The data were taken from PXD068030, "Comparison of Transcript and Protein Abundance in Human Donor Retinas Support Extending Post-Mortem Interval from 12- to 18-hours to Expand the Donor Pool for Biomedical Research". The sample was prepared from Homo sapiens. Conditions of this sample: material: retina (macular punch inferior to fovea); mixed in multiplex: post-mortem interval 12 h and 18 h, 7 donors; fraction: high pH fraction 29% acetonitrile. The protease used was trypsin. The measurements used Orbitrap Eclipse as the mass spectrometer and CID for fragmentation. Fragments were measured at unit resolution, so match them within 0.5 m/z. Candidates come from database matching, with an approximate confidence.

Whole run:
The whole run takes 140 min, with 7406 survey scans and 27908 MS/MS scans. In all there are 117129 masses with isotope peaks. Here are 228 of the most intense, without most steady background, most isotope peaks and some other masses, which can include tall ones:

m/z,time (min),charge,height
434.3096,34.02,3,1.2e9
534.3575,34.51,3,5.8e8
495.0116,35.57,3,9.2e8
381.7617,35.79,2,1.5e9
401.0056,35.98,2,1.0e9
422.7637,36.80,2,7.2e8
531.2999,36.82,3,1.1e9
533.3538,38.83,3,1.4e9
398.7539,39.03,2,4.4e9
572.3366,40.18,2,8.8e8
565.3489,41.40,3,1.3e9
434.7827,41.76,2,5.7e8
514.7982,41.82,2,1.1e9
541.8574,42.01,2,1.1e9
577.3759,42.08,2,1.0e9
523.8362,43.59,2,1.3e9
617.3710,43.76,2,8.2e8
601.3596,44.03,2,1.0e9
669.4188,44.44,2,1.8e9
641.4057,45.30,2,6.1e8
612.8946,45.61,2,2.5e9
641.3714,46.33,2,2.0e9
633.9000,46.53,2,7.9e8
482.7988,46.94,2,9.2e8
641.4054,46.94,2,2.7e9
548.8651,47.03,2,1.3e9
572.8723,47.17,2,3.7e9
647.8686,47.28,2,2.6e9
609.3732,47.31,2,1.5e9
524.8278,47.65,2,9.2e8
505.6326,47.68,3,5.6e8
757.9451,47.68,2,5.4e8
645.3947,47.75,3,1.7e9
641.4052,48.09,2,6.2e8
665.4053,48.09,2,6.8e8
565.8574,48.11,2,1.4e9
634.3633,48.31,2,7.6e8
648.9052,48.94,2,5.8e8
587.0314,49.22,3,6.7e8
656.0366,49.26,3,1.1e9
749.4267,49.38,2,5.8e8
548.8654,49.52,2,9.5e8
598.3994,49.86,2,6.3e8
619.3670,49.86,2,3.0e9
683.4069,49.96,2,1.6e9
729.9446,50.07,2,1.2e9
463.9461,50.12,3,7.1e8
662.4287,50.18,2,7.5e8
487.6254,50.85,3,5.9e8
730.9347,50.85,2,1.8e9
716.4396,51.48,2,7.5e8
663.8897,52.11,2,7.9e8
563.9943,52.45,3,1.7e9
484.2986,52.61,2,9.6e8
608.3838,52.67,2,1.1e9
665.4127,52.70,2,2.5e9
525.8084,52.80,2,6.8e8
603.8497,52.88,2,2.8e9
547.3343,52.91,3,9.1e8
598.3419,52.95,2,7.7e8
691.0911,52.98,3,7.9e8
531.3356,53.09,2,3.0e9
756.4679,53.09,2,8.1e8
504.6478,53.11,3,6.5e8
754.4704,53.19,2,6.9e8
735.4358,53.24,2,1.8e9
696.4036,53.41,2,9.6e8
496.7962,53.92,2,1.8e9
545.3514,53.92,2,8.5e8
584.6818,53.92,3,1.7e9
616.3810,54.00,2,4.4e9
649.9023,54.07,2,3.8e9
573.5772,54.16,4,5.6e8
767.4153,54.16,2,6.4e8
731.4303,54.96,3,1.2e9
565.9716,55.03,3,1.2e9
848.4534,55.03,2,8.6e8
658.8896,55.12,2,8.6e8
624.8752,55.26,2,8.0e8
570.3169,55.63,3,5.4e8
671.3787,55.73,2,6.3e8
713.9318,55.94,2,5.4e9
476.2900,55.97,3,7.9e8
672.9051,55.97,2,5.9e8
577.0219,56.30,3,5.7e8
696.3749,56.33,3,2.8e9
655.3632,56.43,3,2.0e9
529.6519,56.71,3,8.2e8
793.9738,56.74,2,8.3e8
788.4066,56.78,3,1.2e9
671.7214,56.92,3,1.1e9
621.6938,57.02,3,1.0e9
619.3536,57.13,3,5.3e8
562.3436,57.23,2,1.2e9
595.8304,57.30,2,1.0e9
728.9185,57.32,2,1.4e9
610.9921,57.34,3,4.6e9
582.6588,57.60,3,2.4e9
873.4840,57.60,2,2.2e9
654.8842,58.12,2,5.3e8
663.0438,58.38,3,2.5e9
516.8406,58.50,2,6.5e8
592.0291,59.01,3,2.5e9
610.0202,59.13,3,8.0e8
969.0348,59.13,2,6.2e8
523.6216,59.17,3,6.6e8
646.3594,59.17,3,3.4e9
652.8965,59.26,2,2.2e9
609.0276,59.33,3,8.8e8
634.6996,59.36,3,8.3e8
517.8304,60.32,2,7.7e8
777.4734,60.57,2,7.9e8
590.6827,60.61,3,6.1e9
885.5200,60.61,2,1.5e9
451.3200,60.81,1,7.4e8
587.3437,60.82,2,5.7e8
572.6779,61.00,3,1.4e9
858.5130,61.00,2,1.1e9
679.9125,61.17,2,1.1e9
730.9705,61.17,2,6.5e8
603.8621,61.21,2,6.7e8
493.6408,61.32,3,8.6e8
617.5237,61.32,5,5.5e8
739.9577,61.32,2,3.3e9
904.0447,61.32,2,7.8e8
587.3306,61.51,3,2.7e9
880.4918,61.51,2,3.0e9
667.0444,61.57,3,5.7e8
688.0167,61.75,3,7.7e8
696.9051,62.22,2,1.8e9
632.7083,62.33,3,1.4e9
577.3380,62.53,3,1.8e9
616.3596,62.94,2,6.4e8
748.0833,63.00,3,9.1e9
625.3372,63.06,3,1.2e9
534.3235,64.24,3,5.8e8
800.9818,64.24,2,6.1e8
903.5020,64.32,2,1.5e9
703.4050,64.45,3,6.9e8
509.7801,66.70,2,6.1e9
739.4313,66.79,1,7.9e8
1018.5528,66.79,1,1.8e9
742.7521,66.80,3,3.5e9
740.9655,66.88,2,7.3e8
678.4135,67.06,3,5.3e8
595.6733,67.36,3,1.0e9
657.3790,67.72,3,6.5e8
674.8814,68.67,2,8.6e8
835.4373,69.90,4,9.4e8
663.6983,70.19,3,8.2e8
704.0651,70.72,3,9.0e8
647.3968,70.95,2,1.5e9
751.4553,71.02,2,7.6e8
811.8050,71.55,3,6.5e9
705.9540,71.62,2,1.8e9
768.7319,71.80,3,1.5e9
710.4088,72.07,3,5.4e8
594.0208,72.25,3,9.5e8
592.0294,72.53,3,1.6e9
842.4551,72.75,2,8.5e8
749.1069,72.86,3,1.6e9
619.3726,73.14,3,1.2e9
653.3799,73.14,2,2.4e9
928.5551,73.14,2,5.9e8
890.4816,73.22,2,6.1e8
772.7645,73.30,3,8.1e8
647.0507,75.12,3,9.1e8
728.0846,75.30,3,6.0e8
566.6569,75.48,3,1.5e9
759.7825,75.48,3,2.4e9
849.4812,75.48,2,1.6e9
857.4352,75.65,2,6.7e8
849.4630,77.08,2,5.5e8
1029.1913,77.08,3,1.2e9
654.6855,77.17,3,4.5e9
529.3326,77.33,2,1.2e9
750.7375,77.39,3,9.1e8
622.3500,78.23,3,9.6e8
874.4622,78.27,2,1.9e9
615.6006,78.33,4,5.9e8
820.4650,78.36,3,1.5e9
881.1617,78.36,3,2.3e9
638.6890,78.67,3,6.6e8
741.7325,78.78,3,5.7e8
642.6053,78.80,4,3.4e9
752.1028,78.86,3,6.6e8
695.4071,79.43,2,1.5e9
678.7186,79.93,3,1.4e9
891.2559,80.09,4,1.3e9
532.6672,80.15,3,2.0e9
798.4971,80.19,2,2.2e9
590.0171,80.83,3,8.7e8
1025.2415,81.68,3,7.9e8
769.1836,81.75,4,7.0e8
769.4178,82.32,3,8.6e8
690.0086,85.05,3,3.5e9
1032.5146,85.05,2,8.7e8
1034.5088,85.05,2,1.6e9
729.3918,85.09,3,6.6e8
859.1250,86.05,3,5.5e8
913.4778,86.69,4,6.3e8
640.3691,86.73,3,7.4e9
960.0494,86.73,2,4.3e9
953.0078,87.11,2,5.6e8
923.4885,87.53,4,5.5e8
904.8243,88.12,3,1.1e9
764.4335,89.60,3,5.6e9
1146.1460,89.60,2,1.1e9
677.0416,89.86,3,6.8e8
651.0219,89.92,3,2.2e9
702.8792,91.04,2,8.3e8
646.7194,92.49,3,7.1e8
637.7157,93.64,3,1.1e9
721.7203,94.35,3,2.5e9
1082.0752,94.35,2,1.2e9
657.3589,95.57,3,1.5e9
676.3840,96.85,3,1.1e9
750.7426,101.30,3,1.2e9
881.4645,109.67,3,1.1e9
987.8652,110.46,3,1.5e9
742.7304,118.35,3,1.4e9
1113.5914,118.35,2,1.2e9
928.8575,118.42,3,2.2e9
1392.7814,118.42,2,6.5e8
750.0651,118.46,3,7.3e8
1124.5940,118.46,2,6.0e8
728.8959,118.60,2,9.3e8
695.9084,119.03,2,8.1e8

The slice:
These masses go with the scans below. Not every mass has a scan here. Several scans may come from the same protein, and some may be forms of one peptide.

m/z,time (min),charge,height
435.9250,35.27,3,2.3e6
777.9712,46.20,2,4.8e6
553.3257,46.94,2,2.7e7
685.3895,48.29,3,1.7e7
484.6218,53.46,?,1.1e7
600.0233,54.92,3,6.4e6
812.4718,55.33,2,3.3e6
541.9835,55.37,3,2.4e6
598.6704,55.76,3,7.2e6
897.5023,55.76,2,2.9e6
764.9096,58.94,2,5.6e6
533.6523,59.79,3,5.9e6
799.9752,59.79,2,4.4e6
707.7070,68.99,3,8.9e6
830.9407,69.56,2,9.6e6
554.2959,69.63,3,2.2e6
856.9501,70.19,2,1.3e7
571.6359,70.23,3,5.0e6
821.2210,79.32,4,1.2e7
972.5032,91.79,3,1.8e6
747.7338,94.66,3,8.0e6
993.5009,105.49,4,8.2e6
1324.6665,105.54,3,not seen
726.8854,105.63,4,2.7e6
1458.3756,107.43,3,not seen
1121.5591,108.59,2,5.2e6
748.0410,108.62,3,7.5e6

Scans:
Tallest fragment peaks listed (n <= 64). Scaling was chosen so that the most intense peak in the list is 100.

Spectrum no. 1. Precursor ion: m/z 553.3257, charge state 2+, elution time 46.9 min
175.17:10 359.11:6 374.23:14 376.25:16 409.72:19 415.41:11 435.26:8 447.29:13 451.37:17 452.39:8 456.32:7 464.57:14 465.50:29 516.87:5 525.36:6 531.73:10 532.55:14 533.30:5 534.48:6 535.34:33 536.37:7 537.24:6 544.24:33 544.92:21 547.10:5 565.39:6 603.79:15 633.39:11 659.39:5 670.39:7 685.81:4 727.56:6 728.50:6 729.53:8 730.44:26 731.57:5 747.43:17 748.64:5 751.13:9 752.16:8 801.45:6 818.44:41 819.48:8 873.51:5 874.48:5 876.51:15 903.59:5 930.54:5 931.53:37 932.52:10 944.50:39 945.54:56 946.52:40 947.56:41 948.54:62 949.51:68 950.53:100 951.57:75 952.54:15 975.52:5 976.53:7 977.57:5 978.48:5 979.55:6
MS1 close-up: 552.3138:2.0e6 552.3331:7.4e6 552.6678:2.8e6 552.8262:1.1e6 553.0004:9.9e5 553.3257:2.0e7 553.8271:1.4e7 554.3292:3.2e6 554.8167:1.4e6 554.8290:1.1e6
What each peak is: 175.17 y1; 359.11 y3; 659.39 y5; 730.44 y6; 376.25 b1; 447.29 b2; 633.39 b3; 747.43 b4; 818.44 b5; 931.53 b6; 456.32 y4-NH3; 729.53 b4-H2O; 801.45 b5-NH3; 903.59 a6; 544.24 precursor-H2O(2+); 731.57 y6 isotope; 819.48 b5 isotope; 932.52 b6 isotope
Best match: [TMTpro]-AAWNALR
Certainty: confident, 98%

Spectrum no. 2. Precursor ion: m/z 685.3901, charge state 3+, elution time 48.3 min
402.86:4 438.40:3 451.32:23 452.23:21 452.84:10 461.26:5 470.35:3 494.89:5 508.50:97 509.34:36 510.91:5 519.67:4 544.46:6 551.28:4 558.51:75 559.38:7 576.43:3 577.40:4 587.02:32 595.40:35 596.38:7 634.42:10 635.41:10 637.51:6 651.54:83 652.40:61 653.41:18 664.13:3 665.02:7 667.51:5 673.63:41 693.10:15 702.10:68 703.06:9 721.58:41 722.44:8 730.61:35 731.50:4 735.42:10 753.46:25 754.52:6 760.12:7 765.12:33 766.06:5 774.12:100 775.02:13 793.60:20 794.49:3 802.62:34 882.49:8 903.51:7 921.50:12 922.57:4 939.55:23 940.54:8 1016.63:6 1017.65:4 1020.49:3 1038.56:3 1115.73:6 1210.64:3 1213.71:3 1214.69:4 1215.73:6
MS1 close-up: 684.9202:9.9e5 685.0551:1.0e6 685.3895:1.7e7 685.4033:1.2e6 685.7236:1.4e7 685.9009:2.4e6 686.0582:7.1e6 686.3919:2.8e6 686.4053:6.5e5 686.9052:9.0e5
What each peak is: 451.32 y1; 508.50 y2; 595.40 y3; 652.40 y4; 753.46 y5; 882.49 y6; 939.55 y7; 470.35 y7(2+); 1038.56 y8; 576.43 y9(2+); 402.86 b4(2+); 903.51 b5; 1016.63 b6; 1115.73 b7; 558.51 b7(2+); 587.02 b8(2+); 651.54 b9(2+); 702.10 b10(2+); 730.61 b11(2+); 774.12 b12(2+); 802.62 b13(2+); 577.40 y3-H2O; 634.42 y4-H2O; 735.42 y5-H2O; 921.50 y7-H2O; 693.10 b10-H2O(2+); 721.58 b11-H2O(2+); 765.12 b12-H2O(2+); 793.60 b13-H2O(2+); 509.34 y2 isotope; 596.38 y3 isotope; 653.41 y4 isotope; 754.52 y5 isotope; 922.57 y7-H2O isotope; 940.54 y7 isotope; 1017.65 b6 isotope
Best match: [TMTpro]-HQSFVLVGETGSGK[TMTpro]
Certainty: confident, 99%

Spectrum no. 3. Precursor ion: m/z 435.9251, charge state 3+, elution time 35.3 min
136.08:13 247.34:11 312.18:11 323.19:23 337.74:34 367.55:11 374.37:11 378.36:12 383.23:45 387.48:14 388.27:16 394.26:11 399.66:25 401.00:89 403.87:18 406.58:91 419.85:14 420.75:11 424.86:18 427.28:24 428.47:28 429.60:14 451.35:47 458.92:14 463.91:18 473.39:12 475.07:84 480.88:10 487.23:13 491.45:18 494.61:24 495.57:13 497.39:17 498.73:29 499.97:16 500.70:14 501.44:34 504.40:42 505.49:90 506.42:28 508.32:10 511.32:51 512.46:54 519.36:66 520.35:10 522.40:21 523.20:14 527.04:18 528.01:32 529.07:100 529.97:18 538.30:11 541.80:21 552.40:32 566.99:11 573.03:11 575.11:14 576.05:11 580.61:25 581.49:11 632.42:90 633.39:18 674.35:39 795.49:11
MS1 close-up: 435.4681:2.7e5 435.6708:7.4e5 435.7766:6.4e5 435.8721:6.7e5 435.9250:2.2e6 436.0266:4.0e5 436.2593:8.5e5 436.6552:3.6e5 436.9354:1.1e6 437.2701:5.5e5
What each peak is: 312.18 y2; 383.23 y3; 511.32 y4; 674.35 y5; 337.74 y5(2+); 394.26 y6(2+); 519.36 b2; 632.42 b3; 795.49 b4; 136.08 immonium Y; 520.35 b2 isotope; 633.39 b3 isotope
Best match: [TMTpro]-TLLYQAHR
Certainty: confident, 99%

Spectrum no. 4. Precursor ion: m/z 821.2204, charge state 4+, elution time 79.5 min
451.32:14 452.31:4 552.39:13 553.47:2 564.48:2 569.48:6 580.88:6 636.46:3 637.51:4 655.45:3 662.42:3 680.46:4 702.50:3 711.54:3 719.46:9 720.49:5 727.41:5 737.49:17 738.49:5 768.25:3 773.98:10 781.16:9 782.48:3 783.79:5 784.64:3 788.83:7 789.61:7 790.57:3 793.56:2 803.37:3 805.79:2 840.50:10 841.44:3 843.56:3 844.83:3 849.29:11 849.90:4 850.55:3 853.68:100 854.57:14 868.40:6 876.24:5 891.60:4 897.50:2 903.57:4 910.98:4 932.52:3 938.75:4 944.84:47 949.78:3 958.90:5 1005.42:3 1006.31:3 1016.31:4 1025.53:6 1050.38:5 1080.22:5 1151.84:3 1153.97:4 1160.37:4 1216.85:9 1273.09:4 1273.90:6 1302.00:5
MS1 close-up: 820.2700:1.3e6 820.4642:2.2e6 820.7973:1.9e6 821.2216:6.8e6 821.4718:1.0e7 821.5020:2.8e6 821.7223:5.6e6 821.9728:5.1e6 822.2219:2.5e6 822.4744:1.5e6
What each peak is: 451.32 y1; 552.39 y2; 680.46 y3; 737.49 y4; 850.55 y5; 903.57 b5; 853.68 b9(2+); 1080.22 b13(2+); 1216.85 b15(2+); 662.42 y3-H2O; 719.46 y4-H2O; 452.31 y1 isotope; 553.47 y2 isotope; 738.49 y4 isotope
Best match: [TMTpro]-ELENLQELK[TMTpro]PLDQC[Carbamidomethyl]LIGQTK[TMTpro]
Certainty: confident, 99%

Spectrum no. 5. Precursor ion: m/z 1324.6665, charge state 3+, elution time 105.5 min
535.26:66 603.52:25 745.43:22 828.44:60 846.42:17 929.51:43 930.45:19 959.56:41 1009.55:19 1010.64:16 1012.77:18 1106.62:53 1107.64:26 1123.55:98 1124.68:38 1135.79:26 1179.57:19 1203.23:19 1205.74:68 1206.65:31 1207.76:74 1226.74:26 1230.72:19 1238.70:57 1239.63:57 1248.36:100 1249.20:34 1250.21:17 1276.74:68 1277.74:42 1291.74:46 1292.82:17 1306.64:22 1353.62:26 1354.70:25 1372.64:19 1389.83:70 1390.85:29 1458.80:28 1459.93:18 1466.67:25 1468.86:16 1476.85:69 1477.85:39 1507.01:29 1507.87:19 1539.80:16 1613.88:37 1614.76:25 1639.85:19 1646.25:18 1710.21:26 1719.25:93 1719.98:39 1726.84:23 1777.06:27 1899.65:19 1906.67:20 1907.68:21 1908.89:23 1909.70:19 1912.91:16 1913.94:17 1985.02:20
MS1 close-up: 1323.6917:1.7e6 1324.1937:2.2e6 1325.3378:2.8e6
What each peak is: 828.44 y6; 929.51 y7; 1123.55 y9; 1238.70 y10; 1353.62 y11; 1466.67 y12; 1726.84 y14; 1912.91 y16; 1135.79 y20(2+); 1248.36 y22(2+); 1291.74 y23(2+); 1507.01 y27(2+); 1719.25 y31(2+); 535.26 b2; 745.43 b4; 846.42 b5; 959.56 b6; 1106.62 b7; 1205.74 b8; 603.52 b8(2+); 1276.74 b9; 1389.83 b10; 1476.85 b11; 1179.57 b20(2+); 1646.25 b28(2+); 1458.80 b11-H2O; 1613.88 y29(2+) or y13; 930.45 y7 isotope; 1107.64 b7 isotope; 1124.68 y9 isotope; 1206.65 b8 isotope; 1277.74 b9 isotope; 1354.70 y11 isotope; 1390.85 b10 isotope; 1459.93 b11-H2O isotope; 1477.85 b11 isotope; 1913.94 y16 isotope
Best match: [TMTpro]-DDPITLFVALSPQGTAQGELFLDDGHTFNYQTR via the M+1 peak
Certainty: confident, 98%

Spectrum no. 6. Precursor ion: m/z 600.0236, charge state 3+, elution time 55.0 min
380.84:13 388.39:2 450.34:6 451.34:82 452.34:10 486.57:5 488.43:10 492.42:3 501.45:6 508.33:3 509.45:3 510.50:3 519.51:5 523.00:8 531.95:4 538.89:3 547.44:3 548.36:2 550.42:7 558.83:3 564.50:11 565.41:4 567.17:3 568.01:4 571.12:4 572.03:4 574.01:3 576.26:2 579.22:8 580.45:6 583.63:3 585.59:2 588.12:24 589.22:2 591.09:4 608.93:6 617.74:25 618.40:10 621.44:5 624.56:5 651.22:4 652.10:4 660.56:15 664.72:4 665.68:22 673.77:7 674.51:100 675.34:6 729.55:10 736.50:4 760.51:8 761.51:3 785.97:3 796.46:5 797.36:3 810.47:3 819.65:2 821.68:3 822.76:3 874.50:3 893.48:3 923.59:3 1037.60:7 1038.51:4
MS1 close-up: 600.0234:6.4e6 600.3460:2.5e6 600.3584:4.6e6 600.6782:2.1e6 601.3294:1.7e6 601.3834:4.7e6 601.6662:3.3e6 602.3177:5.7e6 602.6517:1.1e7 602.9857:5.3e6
What each peak is: 451.34 y1; 564.50 y2; 621.44 y3; 736.50 y4; 760.51 b4; 380.84 b4(2+); 874.50 b5; 488.43 b6(2+); 617.74 b9(2+); 674.51 b10(2+); 547.44 y2-NH3; 523.00 b7-H2O(2+); 665.68 b10-H2O(2+); 452.34 y1 isotope; 565.41 y2 isotope; 761.51 b4 isotope
Best match: [TMTpro]-ITLQNTSDGIK[TMTpro]
Certainty: confident, 99%

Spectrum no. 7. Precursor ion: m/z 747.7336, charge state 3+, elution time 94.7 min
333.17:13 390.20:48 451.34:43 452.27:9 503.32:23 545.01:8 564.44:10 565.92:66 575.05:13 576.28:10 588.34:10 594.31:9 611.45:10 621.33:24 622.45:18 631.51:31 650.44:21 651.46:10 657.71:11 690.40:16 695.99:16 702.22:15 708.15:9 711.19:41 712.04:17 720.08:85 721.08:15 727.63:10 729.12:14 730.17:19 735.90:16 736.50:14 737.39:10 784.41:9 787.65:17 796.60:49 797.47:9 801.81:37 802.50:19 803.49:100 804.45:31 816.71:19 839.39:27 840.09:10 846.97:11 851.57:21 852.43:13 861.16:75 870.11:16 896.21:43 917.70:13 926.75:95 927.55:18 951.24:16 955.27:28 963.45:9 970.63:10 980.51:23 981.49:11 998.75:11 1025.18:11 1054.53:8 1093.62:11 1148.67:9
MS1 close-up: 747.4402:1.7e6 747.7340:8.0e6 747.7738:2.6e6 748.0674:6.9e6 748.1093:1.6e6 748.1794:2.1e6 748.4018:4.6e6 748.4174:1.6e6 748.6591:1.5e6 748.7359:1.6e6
What each peak is: 333.17 y3; 390.20 y4; 503.32 y5; 650.44 y6; 737.39 y7; 851.57 y8; 980.51 y9; 1093.62 y10; 720.08 y13(2+); 690.40 b5; 803.49 b6; 1148.67 b9; 575.05 b9(2+); 631.51 b10(2+); 695.99 b11(2+); 796.60 b13(2+); 870.11 b14(2+); 926.75 b15(2+); 955.27 b16(2+); 998.75 b17(2+); 963.45 y9-NH3; 565.92 b9-H2O(2+); 861.16 b14-H2O(2+); 917.70 b15-H2O(2+); 1025.18 b18-H2O(2+); 651.46 y6 isotope; 804.45 b6 isotope; 852.43 y8 isotope; 981.49 y9 isotope
Best match: [TMTpro]-DGVGGLPTFLENSFIGSAR
Certainty: confident, 99%

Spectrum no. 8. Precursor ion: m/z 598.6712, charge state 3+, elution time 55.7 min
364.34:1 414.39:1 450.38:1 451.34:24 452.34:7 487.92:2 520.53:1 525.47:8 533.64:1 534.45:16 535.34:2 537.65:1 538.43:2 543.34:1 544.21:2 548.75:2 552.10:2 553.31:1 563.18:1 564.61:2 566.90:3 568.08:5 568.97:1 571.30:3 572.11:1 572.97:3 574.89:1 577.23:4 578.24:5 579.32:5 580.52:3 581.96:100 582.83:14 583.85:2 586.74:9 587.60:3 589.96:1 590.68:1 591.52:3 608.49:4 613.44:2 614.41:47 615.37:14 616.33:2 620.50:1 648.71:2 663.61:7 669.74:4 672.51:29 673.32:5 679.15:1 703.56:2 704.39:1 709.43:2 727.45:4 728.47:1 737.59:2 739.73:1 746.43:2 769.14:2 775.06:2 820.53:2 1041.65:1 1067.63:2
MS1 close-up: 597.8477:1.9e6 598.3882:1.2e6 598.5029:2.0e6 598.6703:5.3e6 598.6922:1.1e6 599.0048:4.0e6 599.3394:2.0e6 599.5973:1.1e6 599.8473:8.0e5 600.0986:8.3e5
What each peak is: 451.34 y1; 614.41 y2; 727.45 y3; 534.45 b8(2+); 672.51 b10(2+); 709.43 y3-H2O; 525.47 b8-H2O(2+); 581.96 b9-H2O(2+); 452.34 y1 isotope; 615.37 y2 isotope; 728.47 y3 isotope
Best match: [TMTpro]-TTVGMDGTLYK[TMTpro]
Certainty: confident, 98%

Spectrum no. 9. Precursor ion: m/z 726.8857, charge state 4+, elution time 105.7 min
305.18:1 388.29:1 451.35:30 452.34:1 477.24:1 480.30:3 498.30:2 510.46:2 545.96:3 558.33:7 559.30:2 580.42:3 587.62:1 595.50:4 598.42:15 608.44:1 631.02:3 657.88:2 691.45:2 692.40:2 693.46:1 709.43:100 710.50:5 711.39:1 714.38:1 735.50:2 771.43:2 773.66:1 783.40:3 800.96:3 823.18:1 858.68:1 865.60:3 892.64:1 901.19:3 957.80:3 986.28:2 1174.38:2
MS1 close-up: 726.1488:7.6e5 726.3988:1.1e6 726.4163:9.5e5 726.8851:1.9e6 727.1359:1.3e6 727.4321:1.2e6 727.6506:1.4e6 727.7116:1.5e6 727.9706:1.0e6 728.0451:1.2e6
What each peak is: 771.43 y9; 510.46 b7(2+); 545.96 b8(2+); 595.50 b9(2+); 631.02 b10(2+); 865.60 b14(2+); 901.19 b15(2+); 957.80 b16(2+)
Best match: [TMTpro]-AEAWEGAAVAQDLLALGYGGVPGAASR
Certainty: tentative, 60%
Close rivals: another sequence or form (tentative, 40%)

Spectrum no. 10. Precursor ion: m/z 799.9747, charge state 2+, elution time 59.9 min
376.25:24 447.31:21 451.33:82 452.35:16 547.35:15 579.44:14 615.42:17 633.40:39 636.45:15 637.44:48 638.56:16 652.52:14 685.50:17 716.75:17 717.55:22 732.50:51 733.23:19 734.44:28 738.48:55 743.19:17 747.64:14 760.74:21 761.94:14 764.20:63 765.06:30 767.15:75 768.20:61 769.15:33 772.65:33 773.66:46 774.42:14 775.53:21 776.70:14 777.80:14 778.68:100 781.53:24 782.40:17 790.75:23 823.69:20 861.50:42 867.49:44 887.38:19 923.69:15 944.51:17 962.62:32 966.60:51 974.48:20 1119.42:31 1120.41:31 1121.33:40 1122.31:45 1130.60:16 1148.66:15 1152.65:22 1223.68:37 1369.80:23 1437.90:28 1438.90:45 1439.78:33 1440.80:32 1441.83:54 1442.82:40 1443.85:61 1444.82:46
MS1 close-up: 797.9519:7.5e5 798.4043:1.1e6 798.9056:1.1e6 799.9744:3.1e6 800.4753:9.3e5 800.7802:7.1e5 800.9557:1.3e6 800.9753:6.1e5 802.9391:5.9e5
What each peak is: 451.33 y1; 637.44 y2; 738.48 y3; 867.49 y4; 966.60 y5; 1152.65 y7; 1223.68 y8; 376.25 b1; 447.31 b2; 633.40 b4; 732.50 b5; 861.50 b6; 962.62 b7; 1148.66 b8; 615.42 b4-H2O; 944.51 b7-H2O; 1130.60 b8-H2O; 452.35 y1 isotope; 638.56 y2 isotope
Best match: [TMTpro]-AASVVETWK[TMTpro]
Certainty: confident, 99%

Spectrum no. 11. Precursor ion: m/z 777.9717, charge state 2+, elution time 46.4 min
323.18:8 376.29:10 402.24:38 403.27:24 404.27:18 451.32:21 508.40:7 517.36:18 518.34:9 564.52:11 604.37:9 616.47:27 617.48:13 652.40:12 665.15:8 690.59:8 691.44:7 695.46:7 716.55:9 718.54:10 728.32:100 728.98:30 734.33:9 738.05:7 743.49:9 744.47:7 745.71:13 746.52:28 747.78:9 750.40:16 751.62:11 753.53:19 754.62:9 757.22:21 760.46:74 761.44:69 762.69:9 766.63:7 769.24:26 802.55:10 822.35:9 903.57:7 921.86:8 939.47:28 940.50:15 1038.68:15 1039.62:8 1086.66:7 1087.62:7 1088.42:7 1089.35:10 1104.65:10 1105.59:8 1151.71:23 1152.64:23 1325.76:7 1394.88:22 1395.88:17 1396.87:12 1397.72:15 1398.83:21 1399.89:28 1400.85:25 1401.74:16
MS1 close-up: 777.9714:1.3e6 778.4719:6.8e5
Against scan 2, the neutral mass is about 499.22 Da lighter. Recurring here: that scan's y1, y2, y4, y5, y7 and y8. Shifted by that mass: scan 2's b5 to 404.27 (b1 here), b6 to 517.36 (b2 here), b7 to 616.47 (b3 here).
What each peak is: 451.32 y1; 508.40 y2; 652.40 y4; 753.53 y5; 939.47 y7; 1038.68 y8; 1151.71 y9; 404.27 b1; 517.36 b2; 616.47 b3; 802.55 b5; 903.57 b6; 1104.65 b9; 1086.66 b9-H2O; 1087.62 b9-NH3; 376.29 a1; 769.24 precursor-H2O(2+); 617.48 b3 isotope; 754.62 y5 isotope; 940.50 y7 isotope; 1039.62 y8 isotope; 1105.59 b9 isotope
Best match: [TMTpro]-VLVGETGSGK[TMTpro]
Certainty: confident, 99%

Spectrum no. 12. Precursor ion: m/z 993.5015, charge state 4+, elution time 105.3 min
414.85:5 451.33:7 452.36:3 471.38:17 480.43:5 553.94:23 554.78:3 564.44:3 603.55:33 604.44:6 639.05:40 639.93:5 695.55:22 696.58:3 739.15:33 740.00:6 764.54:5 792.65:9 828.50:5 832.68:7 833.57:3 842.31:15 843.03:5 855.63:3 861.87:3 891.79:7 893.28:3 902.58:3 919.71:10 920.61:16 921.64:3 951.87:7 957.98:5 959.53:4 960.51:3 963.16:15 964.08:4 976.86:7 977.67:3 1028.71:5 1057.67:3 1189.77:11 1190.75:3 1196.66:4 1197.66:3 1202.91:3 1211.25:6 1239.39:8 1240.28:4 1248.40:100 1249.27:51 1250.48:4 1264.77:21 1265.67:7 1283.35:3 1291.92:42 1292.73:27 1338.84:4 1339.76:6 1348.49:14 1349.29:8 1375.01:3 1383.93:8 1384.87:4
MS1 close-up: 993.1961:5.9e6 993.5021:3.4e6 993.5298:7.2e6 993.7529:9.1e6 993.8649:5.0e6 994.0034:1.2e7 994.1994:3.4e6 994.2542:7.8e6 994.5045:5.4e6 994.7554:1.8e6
What each peak is: 1248.40 y22(2+); 1291.92 y23(2+); 1348.49 y24(2+); 1383.93 y25(2+); 959.53 b6; 553.94 b7(2+); 603.55 b8(2+); 695.55 b10(2+); 739.15 b11(2+); 1239.39 y22-H2O(2+) or y22-NH3(2+); 960.51 b6 isotope
Best match: [TMTpro]-DDPITLFVALSPQGTAQGELFLDDGHTFNYQTR
Certainty: tentative, 60%
Close rivals: another sequence or form (tentative, 40%)

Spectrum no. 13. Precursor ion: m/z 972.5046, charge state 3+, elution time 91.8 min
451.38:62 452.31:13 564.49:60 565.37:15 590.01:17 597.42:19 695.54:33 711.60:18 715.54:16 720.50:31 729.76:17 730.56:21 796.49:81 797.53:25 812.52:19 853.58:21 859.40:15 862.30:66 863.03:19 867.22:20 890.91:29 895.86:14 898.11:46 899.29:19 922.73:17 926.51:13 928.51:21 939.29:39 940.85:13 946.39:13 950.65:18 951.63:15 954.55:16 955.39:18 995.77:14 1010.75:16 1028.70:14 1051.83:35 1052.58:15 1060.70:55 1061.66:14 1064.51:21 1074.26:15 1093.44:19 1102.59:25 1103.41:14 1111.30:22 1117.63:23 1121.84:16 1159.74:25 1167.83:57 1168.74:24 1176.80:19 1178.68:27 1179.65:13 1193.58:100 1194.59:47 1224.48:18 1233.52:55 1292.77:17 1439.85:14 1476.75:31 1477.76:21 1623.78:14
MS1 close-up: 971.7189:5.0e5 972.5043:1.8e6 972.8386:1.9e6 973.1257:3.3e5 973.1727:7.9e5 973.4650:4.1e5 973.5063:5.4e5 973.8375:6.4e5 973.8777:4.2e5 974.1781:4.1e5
What each peak is: 451.38 y1; 564.49 y2; 695.54 y3; 796.49 y4; 1178.68 y8; 590.01 y8(2+); 1292.77 y9; 1439.85 y10; 720.50 y10(2+); 862.30 y13(2+); 926.51 y14(2+); 950.65 b5; 1064.51 b6; 1193.58 b7; 1476.75 b10; 1623.78 b11; 812.52 b11(2+); 898.11 b13(2+); 946.39 b14(2+); 1060.70 b16(2+); 1111.30 b17(2+); 1176.80 b18(2+); 1233.52 b19(2+); 711.60 y10-H2O(2+); 1051.83 b16-H2O(2+); 1167.83 b18-H2O(2+); 452.31 y1 isotope; 565.37 y2 isotope; 797.53 y4 isotope; 1179.65 y8 isotope; 1194.59 b7 isotope; 1477.76 b10 isotope
Best match: [TMTpro]-VWNDMNEPSVFNGPEVTMLK[TMTpro]
Certainty: confident, 99%

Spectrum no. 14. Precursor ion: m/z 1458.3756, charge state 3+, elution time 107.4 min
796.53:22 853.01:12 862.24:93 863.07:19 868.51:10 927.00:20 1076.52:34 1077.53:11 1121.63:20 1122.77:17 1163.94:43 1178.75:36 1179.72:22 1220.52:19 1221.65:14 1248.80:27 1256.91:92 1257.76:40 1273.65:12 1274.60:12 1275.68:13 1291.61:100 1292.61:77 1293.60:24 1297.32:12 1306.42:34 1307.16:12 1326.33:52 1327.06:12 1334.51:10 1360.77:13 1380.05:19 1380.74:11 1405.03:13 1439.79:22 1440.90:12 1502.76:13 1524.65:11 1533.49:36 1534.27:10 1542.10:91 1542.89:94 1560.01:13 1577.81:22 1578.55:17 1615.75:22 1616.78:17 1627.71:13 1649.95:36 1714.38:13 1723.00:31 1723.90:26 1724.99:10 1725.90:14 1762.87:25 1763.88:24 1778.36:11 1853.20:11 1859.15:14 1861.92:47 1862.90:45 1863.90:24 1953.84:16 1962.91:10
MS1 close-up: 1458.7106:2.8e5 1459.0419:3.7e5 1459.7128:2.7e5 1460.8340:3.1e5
Against scan 13, the neutral mass is about 1457.61 Da heavier. Recurring here: scan 13's y4, y8, y10 and y13(2+).
What each peak is: 796.53 y4; 1121.63 y7; 1178.75 y8; 1439.79 y10; 1723.00 y13; 862.24 y13(2+); 1163.94 y18(2+); 1256.91 y19(2+); 1306.42 y20(2+); 1380.05 y21(2+); 1542.10 y24(2+); 1076.52 b6; 1220.52 b8; 1291.61 b9; 1502.76 b11; 1615.75 b12; 1762.87 b13; 1861.92 b14; 1326.33 b20(2+); 1275.68 y9-NH3; 1297.32 y20-H2O(2+); 1273.65 b9-H2O; 1274.60 b9-NH3; 1077.53 b6 isotope; 1122.77 y7 isotope; 1179.72 y8 isotope; 1221.65 b8 isotope; 1292.61 b9 isotope; 1440.90 y10 isotope; 1616.78 b12 isotope; 1723.90 y13 isotope; 1763.88 b13 isotope; 1862.90 b14 isotope
Best match: [TMTpro]-SYDNYEGSAPNLFVWNDMNEPSVFNGPEVTMLK[TMTpro]
Certainty: fairly confident, 90%

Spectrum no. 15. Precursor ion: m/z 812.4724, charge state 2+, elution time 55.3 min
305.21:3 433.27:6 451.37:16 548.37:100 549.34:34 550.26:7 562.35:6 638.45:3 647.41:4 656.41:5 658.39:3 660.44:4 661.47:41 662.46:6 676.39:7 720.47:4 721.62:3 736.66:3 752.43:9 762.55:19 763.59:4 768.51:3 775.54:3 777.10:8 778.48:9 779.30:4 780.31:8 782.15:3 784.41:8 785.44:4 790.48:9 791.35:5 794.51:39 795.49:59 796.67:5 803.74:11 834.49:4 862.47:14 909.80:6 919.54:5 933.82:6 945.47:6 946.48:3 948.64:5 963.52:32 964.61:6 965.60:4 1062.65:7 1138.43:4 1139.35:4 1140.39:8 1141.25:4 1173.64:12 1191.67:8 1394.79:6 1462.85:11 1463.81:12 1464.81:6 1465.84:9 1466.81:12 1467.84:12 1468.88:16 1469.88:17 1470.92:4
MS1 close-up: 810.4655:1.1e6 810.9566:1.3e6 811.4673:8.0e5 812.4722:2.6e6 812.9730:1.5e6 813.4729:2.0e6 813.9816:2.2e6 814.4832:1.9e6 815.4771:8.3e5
What each peak is: 451.37 y1; 661.47 y3; 762.55 y4; 948.64 y5; 1062.65 y6; 1191.67 y7; 433.27 b1; 562.35 b2; 676.39 b3; 862.47 b4; 963.52 b5; 1173.64 b7; 658.39 b3-H2O; 945.47 b5-H2O; 834.49 a4; 803.74 precursor-H2O(2+); 662.46 y3 isotope; 763.59 y4 isotope; 964.61 b5 isotope
Best match: [TMTpro]-QENWTPLK[TMTpro]
Certainty: confident, 99%

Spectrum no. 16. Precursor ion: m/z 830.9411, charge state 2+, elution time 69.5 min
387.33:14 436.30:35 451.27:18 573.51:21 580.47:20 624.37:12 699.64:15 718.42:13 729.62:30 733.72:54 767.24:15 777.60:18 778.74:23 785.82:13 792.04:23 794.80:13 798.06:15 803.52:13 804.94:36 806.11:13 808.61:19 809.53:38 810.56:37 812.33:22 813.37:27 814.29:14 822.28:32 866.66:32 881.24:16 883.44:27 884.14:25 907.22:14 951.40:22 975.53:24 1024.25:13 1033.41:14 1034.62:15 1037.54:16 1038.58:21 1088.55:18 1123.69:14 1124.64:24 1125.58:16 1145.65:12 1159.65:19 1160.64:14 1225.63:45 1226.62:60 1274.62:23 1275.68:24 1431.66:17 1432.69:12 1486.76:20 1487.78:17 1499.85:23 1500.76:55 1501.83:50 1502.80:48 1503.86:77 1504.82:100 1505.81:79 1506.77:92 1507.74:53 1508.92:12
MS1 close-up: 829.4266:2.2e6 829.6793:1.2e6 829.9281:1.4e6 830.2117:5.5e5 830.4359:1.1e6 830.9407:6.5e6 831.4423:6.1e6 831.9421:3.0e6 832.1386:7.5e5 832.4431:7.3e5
What each peak is: 387.33 y3; 573.51 y5; 1037.54 y9; 1124.64 y10; 1225.63 y11; 436.30 b1; 624.37 b3; 812.33 b5; 975.53 b6; 1088.55 b7; 1145.65 b8; 1274.62 b9; 1486.76 b11; 822.28 precursor-H2O(2+); 1125.58 y10 isotope; 1487.78 b11 isotope
Best match: [TMTpro]-MTSGMYLGEIVR
Certainty: fairly confident, 90%

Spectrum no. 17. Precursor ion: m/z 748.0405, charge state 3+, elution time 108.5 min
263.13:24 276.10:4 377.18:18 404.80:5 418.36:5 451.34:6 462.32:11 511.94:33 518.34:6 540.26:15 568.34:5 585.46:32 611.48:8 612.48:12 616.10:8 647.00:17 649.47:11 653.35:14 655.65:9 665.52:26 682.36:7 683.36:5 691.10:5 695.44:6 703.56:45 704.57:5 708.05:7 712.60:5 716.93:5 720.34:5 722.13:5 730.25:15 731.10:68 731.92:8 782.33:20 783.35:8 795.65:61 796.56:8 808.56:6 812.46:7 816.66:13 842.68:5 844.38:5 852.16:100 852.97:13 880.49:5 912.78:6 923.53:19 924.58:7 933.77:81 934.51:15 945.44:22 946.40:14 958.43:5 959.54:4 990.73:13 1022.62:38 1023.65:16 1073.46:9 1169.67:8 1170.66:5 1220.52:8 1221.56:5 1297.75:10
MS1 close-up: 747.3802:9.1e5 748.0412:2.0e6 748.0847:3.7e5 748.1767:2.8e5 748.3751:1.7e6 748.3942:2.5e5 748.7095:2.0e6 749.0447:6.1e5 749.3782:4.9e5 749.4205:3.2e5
What each peak is: 263.13 y2; 377.18 y3; 540.26 y4; 653.35 y5; 782.33 y6; 945.44 y7; 1073.46 y8; 1220.52 y9; 418.36 b1; 695.44 b3; 808.56 b4; 923.53 b5; 462.32 b5(2+); 1022.62 b6; 511.94 b6(2+); 1169.67 b7; 585.46 b7(2+); 1297.75 b8; 649.47 b8(2+); 731.10 b9(2+); 795.65 b10(2+); 852.16 b11(2+); 933.77 b12(2+); 990.73 b13(2+); 783.35 y6 isotope; 946.40 y7 isotope; 1023.65 b6 isotope; 1170.66 b7 isotope; 1221.56 y9 isotope
Best match: [TMTpro]-LYNLDVFQYELYNPM[Oxidation]
Certainty: confident, 98%

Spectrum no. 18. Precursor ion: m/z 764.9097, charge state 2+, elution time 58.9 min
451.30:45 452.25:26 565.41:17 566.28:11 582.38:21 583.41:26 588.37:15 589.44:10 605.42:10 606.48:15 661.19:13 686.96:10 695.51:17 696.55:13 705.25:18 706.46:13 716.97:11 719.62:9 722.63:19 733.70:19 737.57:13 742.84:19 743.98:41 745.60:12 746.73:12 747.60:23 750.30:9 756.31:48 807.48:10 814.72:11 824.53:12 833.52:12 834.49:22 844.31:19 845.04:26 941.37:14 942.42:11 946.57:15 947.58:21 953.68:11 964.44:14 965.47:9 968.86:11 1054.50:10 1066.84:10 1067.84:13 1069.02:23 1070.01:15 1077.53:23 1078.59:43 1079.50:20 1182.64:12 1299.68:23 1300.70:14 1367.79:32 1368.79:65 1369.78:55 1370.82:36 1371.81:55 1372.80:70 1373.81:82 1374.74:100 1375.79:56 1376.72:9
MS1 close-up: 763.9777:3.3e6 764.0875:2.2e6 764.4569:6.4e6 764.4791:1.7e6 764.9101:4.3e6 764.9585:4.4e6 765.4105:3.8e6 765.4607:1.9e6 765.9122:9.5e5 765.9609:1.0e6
What each peak is: 588.37 y5; 964.44 y8; 1077.53 y9; 565.41 b2; 941.37 b5; 1054.50 b6; 1182.64 b7; 756.31 precursor-H2O(2+); 965.47 y8 isotope
Best match: [TMTpro]-FLC[Carbamidomethyl]SELQATR
Certainty: fairly confident, 90%

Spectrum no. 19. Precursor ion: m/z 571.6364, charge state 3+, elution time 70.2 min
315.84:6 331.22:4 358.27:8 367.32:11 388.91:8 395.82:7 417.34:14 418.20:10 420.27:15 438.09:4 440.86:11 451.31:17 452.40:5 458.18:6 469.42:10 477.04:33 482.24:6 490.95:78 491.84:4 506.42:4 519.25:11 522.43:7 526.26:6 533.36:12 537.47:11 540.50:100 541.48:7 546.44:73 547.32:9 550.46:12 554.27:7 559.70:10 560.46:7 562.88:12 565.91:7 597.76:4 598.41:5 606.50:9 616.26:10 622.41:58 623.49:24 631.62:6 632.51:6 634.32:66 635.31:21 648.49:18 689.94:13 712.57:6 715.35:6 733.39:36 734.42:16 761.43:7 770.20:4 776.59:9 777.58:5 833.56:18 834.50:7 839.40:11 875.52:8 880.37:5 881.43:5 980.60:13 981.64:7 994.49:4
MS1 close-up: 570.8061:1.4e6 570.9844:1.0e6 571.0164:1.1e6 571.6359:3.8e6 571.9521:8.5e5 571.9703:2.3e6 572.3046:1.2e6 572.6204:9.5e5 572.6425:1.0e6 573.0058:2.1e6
What each peak is: 418.20 y3; 519.25 y4; 634.32 y5; 733.39 y6; 367.32 y6(2+); 880.37 y7; 440.86 y7(2+); 469.42 y8(2+); 994.49 y9; 546.44 y10(2+); 622.41 b3; 776.59 b5; 833.56 b6; 417.34 b6(2+); 980.60 b7; 490.95 b7(2+); 540.50 b8(2+); 712.57 b11(2+); 616.26 y5-H2O; 715.35 y6-H2O; 537.47 y10-H2O(2+); 648.49 y12(2+) or b10(2+); 623.49 b3 isotope; 635.31 y5 isotope; 734.42 y6 isotope; 777.58 b5 isotope; 834.50 b6 isotope; 981.64 b7 isotope
Best match: [TMTpro]-LGFPGGFVDTQDR
Certainty: confident, 99%

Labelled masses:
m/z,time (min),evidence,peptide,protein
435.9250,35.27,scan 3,[TMTpro]-TLLYQAHR,GANAB
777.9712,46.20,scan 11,[TMTpro]-VLVGETGSGK[TMTpro],DHX15
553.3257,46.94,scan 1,[TMTpro]-AAWNALR,OPA3
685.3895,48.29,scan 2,[TMTpro]-HQSFVLVGETGSGK[TMTpro],DHX15
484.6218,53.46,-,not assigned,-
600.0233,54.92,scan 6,[TMTpro]-ITLQNTSDGIK[TMTpro],PTPN13
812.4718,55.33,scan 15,[TMTpro]-QENWTPLK[TMTpro],PTPN13
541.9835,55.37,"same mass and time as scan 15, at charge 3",[TMTpro]-QENWTPLK[TMTpro],PTPN13
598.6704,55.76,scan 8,[TMTpro]-TTVGMDGTLYK[TMTpro],HKDC1
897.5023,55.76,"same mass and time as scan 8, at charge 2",[TMTpro]-TTVGMDGTLYK[TMTpro],HKDC1
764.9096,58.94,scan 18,[TMTpro]-FLC[Carbamidomethyl]SELQATR,FAM98C
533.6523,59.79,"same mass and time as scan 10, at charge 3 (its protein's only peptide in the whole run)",[TMTpro]-AASVVETWK[TMTpro],NELFCD (rests on one peptide)
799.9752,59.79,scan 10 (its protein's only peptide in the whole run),[TMTpro]-AASVVETWK[TMTpro],NELFCD (rests on one peptide)
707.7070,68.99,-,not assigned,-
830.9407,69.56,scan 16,[TMTpro]-MTSGMYLGEIVR,HKDC1
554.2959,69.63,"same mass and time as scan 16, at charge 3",[TMTpro]-MTSGMYLGEIVR,HKDC1
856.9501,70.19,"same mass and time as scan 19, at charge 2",[TMTpro]-LGFPGGFVDTQDR,NUDT16
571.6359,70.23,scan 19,[TMTpro]-LGFPGGFVDTQDR,NUDT16
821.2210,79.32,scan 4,[TMTpro]-ELENLQELK[TMTpro]PLDQC[Carbamidomethyl]LIGQTK[TMTpro],PTPN13
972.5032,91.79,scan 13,[TMTpro]-VWNDMNEPSVFNGPEVTMLK[TMTpro],GANAB
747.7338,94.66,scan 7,[TMTpro]-DGVGGLPTFLENSFIGSAR,NUDT16
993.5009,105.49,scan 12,[TMTpro]-DDPITLFVALSPQGTAQGELFLDDGHTFNYQTR (uncertain),"GANAB, if the peptide is right"
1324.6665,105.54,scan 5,[TMTpro]-DDPITLFVALSPQGTAQGELFLDDGHTFNYQTR via the M+1 peak,GANAB
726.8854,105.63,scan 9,[TMTpro]-AEAWEGAAVAQDLLALGYGGVPGAASR (uncertain),"FAM98C, if the peptide is right"
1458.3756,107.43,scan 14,[TMTpro]-SYDNYEGSAPNLFVWNDMNEPSVFNGPEVTMLK[TMTpro],GANAB
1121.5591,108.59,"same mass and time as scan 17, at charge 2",[TMTpro]-LYNLDVFQYELYNPM[Oxidation],GANAB
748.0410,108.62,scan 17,[TMTpro]-LYNLDVFQYELYNPM[Oxidation],GANAB

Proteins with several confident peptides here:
- Scans 2 and 11: 2 peptides of ATP-dependent RNA helicase DHX15 (DHX15, O43143). These scans cover residues 153-166 of its 795 residues.
- Scans 3, 5, 13, 14 and 17: 5 peptides of Neutral alpha-glucosidase AB (GANAB, Q14697). These scans cover residues 279-293, 526-558, 713-720 and 825-857 of its 944 residues. Scan 12 may belong here too.
- Scans 4, 6 and 15: 3 peptides of Tyrosine-protein phosphatase non-receptor type 13 (PTPN13, Q12923). These scans cover residues 833-843, 1764-1771 and 2216-2235 of its 2485 residues.
- Scans 7 and 19: 2 peptides of U8 snoRNA-decapping enzyme (NUDT16, Q96DE0). These scans cover residues 55-67 and 150-168 of its 195 residues.
- Scans 8 and 16: 2 peptides of Hexokinase HKDC1 (HKDC1, Q2TB90). These scans cover residues 408-418 and 743-754 of its 917 residues.